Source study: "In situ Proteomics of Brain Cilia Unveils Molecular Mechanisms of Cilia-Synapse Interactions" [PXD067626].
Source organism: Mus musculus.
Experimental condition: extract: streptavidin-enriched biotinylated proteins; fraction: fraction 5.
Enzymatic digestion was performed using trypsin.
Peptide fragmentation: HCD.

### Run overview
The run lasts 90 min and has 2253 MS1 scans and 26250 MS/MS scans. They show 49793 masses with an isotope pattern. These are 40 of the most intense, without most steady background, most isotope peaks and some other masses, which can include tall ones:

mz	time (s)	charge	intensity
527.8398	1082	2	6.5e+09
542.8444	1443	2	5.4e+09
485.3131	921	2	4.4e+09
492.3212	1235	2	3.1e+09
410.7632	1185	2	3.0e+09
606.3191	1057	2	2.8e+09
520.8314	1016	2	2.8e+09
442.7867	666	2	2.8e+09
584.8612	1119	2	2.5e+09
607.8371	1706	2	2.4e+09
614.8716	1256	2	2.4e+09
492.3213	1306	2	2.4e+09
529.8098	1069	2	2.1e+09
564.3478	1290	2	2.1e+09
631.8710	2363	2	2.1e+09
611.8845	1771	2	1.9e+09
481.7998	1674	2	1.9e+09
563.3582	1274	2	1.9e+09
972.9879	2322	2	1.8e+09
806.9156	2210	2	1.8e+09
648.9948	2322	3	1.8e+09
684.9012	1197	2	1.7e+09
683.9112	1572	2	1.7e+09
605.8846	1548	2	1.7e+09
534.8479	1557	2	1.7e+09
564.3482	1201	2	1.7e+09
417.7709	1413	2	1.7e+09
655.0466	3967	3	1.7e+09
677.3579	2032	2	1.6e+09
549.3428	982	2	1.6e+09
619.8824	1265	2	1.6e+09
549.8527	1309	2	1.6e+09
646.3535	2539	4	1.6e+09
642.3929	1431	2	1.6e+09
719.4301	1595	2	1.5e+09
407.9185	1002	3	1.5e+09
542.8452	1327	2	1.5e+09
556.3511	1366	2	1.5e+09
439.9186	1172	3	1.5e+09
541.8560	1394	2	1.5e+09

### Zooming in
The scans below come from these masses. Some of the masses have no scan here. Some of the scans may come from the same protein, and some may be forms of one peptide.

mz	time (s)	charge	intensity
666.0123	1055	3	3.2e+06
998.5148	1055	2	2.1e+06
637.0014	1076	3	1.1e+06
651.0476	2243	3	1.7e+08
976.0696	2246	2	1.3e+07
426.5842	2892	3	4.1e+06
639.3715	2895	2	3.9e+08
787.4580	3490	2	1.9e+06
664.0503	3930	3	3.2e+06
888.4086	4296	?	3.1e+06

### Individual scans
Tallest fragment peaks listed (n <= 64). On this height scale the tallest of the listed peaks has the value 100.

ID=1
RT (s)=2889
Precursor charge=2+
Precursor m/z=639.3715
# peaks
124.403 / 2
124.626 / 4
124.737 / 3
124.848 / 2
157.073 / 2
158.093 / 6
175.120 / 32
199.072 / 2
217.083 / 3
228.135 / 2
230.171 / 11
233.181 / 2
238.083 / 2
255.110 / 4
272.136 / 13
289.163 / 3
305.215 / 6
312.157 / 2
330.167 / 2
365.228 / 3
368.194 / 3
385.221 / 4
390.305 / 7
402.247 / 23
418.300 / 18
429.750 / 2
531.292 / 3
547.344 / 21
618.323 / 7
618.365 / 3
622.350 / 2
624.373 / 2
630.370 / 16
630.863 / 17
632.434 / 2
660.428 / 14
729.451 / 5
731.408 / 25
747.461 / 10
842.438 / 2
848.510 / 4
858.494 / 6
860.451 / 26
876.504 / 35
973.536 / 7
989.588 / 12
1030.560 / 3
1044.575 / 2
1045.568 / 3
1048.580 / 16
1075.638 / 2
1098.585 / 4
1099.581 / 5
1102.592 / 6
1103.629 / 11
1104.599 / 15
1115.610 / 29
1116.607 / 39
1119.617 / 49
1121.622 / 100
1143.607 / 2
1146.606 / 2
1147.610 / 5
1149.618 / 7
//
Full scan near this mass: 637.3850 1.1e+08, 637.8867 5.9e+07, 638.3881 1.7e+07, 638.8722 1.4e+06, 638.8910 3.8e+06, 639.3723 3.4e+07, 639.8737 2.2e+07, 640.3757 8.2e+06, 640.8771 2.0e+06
Best hit: (tmtpro)-IEISELNR
Estimated probability: 99%
Protein: Keratin, type II cytoskeletal 2 epidermal (KRT2, P35908, Homo sapiens) (or a close relative), a common contaminant
Peak assignments:
158.093 y1-NH3
175.120 y1
199.072 int SE-H2O
217.083 int SE
228.135 int LN
272.136 y2-NH3
289.163 y2
305.215 cleaved tag
312.157 int EIS-H2O
330.167 int EIS
385.221 y3-NH3
390.305 a1
402.247 y3
418.300 b1
531.292 y4
547.344 b2
618.323 y5
630.370 p-H2O^2+
630.863 p-NH3^2+
632.434 a3
660.428 b3
729.451 b4-H2O
731.408 y6
747.461 b4
842.438 y7-H2O
848.510 a5
858.494 b5-H2O
860.451 y7
876.504 b5
989.588 b6
1075.638 a7
1103.629 b7

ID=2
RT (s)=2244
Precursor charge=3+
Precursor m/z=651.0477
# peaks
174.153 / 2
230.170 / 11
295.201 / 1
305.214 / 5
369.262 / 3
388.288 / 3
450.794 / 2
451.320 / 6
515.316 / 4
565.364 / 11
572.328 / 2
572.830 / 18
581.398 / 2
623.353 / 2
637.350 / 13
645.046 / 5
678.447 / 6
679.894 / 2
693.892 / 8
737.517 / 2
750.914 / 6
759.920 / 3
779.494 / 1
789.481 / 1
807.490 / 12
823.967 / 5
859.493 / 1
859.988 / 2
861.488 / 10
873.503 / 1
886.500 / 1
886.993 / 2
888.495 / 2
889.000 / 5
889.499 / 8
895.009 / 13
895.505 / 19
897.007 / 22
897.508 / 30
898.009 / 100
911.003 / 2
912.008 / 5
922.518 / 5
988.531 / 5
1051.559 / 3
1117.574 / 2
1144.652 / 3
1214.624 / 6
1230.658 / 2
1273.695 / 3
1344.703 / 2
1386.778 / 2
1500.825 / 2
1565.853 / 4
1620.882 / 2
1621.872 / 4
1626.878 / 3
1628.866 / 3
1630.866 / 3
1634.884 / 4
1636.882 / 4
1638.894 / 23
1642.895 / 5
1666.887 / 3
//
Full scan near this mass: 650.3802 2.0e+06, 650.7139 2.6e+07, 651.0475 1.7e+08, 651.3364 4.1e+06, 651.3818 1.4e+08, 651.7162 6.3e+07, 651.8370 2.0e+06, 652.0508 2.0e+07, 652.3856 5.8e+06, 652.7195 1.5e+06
Best hit: (tmtpro)-K(tmtpro)YEDEINK(tmtpro)
Estimated probability: 99%
Protein: Keratin, type II cytoskeletal 2 epidermal (KRT2, P35908, Homo sapiens) (or a close relative), a common contaminant
Peak assignments:
305.214 cleaved tag
369.262 b1^2+
450.794 b2^2+
451.320 y1
515.316 b3^2+
565.364 y2
572.830 b4^2+
637.350 b5^2+
645.046 p-H2O^3+
678.447 y3
693.892 b6^2+
737.517 b1
750.914 b7^2+
789.481 y4-H2O
807.490 y4
922.518 y5
1051.559 y6
1144.652 b4
1214.624 y7
1273.695 b5
1386.778 b6
1500.825 b7

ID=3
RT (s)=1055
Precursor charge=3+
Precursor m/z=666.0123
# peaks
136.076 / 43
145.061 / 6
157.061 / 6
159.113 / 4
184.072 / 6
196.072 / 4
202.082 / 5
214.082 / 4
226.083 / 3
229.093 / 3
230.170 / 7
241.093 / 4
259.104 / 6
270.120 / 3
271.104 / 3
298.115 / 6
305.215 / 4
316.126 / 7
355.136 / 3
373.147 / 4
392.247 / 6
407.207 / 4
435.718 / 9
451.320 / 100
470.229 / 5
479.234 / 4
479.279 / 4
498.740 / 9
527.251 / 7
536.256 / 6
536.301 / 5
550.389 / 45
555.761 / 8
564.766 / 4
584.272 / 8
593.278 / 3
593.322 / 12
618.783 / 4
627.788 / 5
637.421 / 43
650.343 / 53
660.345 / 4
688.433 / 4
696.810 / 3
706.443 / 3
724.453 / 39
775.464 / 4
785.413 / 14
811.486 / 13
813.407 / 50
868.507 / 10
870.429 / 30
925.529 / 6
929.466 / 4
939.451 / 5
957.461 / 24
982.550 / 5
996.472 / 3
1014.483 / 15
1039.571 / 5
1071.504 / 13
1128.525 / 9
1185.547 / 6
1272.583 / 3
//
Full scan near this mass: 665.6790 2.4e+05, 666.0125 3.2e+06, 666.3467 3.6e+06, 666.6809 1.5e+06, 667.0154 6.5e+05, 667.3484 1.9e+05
Best hit: (tmtpro)-SSGGGYGSGGGGSSSVK(tmtpro)
Estimated probability: 99%
Protein: Keratin, type II cytoskeletal 2 epidermal (KRT2, P35908, Homo sapiens) (or a close relative), a common contaminant
Peak assignments:
136.076 imm. Y
145.061 int SG
184.072 int SGG-H2O
202.082 int SGG
229.093 int GGGG
259.104 int SGGG
305.215 cleaved tag
392.247 b1
451.320 y1
479.279 b2
536.301 b3
550.389 y2
593.322 b4
637.421 y3
650.343 b5
706.443 y4-H2O
724.453 y4
785.413 a6
811.486 y5
813.407 b6
868.507 y6
870.429 b7
925.529 y7
929.466 a8
939.451 b8-H2O
957.461 b8
982.550 y8
996.472 b9-H2O
1014.483 b9
1039.571 y9
1071.504 b10
1128.525 b11
1185.547 b12
1272.583 b13

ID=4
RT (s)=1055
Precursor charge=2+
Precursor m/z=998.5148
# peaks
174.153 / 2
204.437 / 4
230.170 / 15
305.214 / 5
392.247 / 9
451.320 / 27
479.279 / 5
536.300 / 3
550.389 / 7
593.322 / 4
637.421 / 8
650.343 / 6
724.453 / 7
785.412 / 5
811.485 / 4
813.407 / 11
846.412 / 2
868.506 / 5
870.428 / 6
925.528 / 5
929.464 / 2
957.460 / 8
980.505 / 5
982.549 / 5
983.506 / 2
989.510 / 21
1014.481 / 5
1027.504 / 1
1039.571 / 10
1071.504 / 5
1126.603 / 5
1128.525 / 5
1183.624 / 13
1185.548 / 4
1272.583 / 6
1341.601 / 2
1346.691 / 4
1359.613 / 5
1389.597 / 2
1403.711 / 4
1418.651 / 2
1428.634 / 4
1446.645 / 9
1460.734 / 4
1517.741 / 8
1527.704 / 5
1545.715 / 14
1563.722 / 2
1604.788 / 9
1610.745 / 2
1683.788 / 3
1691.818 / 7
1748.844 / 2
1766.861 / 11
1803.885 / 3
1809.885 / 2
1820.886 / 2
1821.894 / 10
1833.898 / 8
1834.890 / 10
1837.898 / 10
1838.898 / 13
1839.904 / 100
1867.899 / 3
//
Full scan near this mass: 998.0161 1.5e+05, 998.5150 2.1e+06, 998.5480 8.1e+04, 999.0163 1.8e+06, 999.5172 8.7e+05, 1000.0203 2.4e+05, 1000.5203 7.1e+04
Same neutral mass as scan 3, in a different charge state and at about the same time. The peaks in common include that scan's y2, y3, y4, y5, y6, y7, y8 and y9.
Best hit: (tmtpro)-SSGGGYGSGGGGSSSVK(tmtpro)
Estimated probability: 99%
Protein: Keratin, type II cytoskeletal 2 epidermal (KRT2, P35908, Homo sapiens) (or a close relative), a common contaminant
Peak assignments:
305.214 cleaved tag
392.247 b1
451.320 y1
479.279 b2
536.300 b3
550.389 y2
593.322 b4
637.421 y3
650.343 b5
724.453 y4
785.412 a6
811.485 y5
813.407 b6
868.506 y6
870.428 b7
925.528 y7
929.464 a8
957.460 b8
982.549 y8
989.510 p-H2O^2+
1014.481 b9
1039.571 y9
1071.504 b10
1126.603 y10
1128.525 b11
1183.624 y11
1185.548 b12
1272.583 b13
1341.601 b14-H2O
1346.691 y12
1359.613 b14
1403.711 y13
1418.651 a15
1428.634 b15-H2O
1446.645 b15
1460.734 y14
1517.741 y15
1527.704 b16-H2O
1545.715 b16
1604.788 y16

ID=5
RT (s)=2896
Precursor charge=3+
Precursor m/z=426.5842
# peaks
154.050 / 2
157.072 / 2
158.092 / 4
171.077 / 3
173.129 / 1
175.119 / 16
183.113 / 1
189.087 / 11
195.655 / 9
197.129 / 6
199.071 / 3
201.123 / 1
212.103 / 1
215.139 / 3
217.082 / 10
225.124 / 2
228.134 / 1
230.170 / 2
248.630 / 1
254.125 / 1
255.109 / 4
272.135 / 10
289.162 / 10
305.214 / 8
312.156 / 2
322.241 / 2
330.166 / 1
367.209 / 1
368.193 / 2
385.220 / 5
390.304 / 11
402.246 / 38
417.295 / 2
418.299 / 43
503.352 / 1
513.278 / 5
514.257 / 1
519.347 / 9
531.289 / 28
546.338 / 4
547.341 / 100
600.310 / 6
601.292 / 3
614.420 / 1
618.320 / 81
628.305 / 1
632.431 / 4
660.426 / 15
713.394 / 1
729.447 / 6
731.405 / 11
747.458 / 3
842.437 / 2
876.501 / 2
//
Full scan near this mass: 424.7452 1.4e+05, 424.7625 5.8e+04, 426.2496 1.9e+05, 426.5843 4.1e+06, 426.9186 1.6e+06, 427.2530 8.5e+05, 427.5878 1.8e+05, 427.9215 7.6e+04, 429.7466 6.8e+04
Same neutral mass as scan 1, in a different charge state and at about the same time. Recurring here: that scan's b4, b5, y1, y2, y3, y4, y5 and y6.
Best hit: (tmtpro)-IEISELNR
Estimated probability: 99%
Protein: Keratin, type II cytoskeletal 2 epidermal (KRT2, P35908, Homo sapiens) (or a close relative), a common contaminant
Peak assignments:
158.092 y1-NH3
173.129 int IS-CO
175.119 y1
183.113 int IS-H2O
189.087 int SE-CO
199.071 int SE-H2O
201.123 int IS
217.082 int SE
228.134 int LN
272.135 y2-NH3
289.162 y2
305.214 cleaved tag
312.156 int EIS-H2O
330.166 int EIS
385.220 y3-NH3
390.304 a1
402.246 y3
418.299 b1
513.278 y4-H2O
514.257 y4-NH3
519.347 a2
531.289 y4
547.341 b2
600.310 y5-H2O
601.292 y5-NH3
618.320 y5
632.431 a3
660.426 b3
713.394 y6-H2O
729.447 b4-H2O
731.405 y6
747.458 b4
842.437 y7-H2O
876.501 b5

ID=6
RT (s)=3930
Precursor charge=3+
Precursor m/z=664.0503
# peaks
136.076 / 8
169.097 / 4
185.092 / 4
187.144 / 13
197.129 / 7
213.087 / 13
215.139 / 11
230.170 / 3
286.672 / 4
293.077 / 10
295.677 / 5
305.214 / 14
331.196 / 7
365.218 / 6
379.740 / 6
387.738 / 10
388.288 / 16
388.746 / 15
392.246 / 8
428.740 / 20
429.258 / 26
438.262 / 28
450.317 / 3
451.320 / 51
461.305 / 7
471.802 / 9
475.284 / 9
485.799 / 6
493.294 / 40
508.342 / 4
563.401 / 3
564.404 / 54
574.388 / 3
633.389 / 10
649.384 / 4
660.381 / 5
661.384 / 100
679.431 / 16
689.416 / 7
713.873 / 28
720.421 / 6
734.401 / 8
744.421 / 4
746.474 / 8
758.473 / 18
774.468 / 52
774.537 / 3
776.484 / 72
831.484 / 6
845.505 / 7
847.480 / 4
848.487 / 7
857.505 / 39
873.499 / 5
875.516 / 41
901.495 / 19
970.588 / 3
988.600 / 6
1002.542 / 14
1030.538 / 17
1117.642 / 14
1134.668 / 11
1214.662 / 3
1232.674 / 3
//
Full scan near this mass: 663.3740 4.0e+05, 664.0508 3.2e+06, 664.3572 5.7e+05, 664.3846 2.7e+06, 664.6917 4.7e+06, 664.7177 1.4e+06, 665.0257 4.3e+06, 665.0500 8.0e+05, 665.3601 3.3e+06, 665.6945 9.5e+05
Best hit: (tmtpro)-STPAITLEN(-nh3)PDIK(tmtpro)
Estimated probability: 90%
Protein: NADH-cytochrome b5 reductase 3 (Cyb5r3, Q9DCN2)
Peak assignments:
169.097 int PA
185.092 int PD-CO
187.144 int IT-CO
197.129 int IT-H2O
213.087 int PD
215.139 int IT
305.214 cleaved tag
379.740 y4-H2O^2+
388.746 y4^2+
392.246 b1
428.740 y5-NH3^2+
451.320 y1
475.284 b2-H2O
493.294 b2
564.404 y2
633.389 a4
661.384 b4
679.431 y3
746.474 a5
758.473 y4-H2O
774.468 b5
776.484 y4
857.505 b6-H2O
873.499 y5
875.516 b6
970.588 b7-H2O
988.600 b7
1002.542 y6
1117.642 b8
1214.662 b9

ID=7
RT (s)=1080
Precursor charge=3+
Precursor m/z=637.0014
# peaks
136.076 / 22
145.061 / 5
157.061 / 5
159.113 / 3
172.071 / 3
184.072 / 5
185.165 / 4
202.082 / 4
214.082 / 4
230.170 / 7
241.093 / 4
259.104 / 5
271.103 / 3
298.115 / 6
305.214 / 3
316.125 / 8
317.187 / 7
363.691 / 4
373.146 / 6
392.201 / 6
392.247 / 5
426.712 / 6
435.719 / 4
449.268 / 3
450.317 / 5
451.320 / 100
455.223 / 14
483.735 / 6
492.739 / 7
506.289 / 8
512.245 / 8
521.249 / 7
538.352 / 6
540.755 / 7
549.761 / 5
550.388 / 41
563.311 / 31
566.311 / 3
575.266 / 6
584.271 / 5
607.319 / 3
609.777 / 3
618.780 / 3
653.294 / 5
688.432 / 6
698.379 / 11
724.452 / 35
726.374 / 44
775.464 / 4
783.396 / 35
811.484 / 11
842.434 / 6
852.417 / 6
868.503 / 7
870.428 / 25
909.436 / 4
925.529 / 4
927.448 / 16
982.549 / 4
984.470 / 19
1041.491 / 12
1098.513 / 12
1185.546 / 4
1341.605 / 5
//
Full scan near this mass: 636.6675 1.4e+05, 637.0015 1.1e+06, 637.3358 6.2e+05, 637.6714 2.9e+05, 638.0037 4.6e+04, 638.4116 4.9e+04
Relative to scan 4, the neutral mass is about 87.03 Da lighter. The peaks in common include that scan's b1, y1, y2, y4, y5, y6, y7 and y8. Moved by the same mass: that scan's b3 to 449.268 (b2 here), b4 to 506.289 (b3 here), b5 to 563.311 (b4 here), b6 to 726.374 (b5 here), b7 to 783.396 (b6 here).
Best hit: (tmtpro)-SGGGYGSGGGGSSSVK(tmtpro)
Estimated probability: 99%
Protein: Keratin, type II cytoskeletal 2 epidermal (KRT2, P35908, Homo sapiens) (or a close relative), a common contaminant
Peak assignments:
136.076 imm. Y
145.061 int GS
172.071 int GGG
184.072 int GSG-H2O
202.082 int GSG
259.104 int GSGG
305.214 cleaved tag
392.247 b1
449.268 b2
451.320 y1
506.289 b3
550.388 y2
563.311 b4
698.379 a5
724.452 y4
726.374 b5
783.396 b6
811.484 y5
842.434 a7
852.417 b7-H2O
868.503 y6
870.428 b7
909.436 b8-H2O
925.529 y7
927.448 b8
982.549 y8
984.470 b9
1041.491 b10
1098.513 b11
1185.546 b12
1341.605 b14-H2O

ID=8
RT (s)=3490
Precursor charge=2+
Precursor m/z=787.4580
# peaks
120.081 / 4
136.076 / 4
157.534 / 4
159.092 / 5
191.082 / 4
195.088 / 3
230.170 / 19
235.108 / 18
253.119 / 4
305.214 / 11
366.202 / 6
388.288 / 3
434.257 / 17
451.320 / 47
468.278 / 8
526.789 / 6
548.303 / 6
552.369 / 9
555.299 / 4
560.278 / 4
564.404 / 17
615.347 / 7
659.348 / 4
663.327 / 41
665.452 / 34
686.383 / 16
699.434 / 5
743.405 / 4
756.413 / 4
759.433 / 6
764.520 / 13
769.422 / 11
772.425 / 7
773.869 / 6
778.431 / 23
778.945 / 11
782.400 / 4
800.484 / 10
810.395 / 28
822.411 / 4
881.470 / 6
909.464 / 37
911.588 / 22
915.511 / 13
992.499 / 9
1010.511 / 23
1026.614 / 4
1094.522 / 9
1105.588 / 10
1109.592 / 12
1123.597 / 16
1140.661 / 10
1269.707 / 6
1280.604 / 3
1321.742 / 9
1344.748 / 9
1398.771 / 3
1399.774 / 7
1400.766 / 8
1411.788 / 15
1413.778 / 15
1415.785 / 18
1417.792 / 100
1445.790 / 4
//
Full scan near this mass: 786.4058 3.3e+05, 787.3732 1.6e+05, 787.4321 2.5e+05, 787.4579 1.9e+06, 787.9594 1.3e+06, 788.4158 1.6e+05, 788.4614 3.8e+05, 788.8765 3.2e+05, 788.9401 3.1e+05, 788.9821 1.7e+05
Best hit: (tmtpro)-ENDFVTLK(tmtpro)
Estimated probability: 75%
Not ruled out: (tmtpro)-ENDFVTIK(tmtpro) 25%
Protein: Keratin, type II cytoskeletal 2 epidermal (KRT2, P35908, Homo sapiens) (or a close relative), a common contaminant
Peak assignments for the first candidate:
120.081 imm. F
305.214 cleaved tag
434.257 b1
451.320 y1
548.303 b2
564.404 y2
663.327 b3
665.452 y3
764.520 y4
778.945 p-NH3^2+
782.400 a4
810.395 b4
881.470 a5
909.464 b5
911.588 y5
992.499 b6-H2O
1010.511 b6
1026.614 y6
1105.588 b7-H2O
1123.597 b7
1140.661 y7

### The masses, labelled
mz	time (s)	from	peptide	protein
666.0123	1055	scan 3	(tmtpro)-SSGGGYGSGGGGSSSVK(tmtpro)	KRT2 of Homo sapiens (or a close relative), a contaminant
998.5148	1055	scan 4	(tmtpro)-SSGGGYGSGGGGSSSVK(tmtpro)	KRT2 of Homo sapiens (or a close relative), a contaminant
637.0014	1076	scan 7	(tmtpro)-SGGGYGSGGGGSSSVK(tmtpro)	KRT2 of Homo sapiens (or a close relative), a contaminant
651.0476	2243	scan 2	(tmtpro)-K(tmtpro)YEDEINK(tmtpro)	KRT2 of Homo sapiens (or a close relative), a contaminant
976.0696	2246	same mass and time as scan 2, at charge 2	(tmtpro)-K(tmtpro)YEDEINK(tmtpro)	KRT2 of Homo sapiens (or a close relative), a contaminant
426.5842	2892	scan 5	(tmtpro)-IEISELNR	KRT2 of Homo sapiens (or a close relative), a contaminant
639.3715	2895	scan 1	(tmtpro)-IEISELNR	KRT2 of Homo sapiens (or a close relative), a contaminant
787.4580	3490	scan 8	(tmtpro)-ENDFVTLK(tmtpro) (I or L uncertain)	KRT2 of Homo sapiens (or a close relative), a contaminant
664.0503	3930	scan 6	(tmtpro)-STPAITLEN(-nh3)PDIK(tmtpro)	Cyb5r3
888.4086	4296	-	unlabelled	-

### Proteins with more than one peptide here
- Scans 1, 2, 3, 4, 5, 7 and 8: 5 peptides of Keratin, type II cytoskeletal 2 epidermal (KRT2, P35908, Homo sapiens), a common contaminant. These scans cover residues 267-274, 279-286, 394-401 and 607-623 of its 639 residues. 1 of the peptides could also come from a close relative.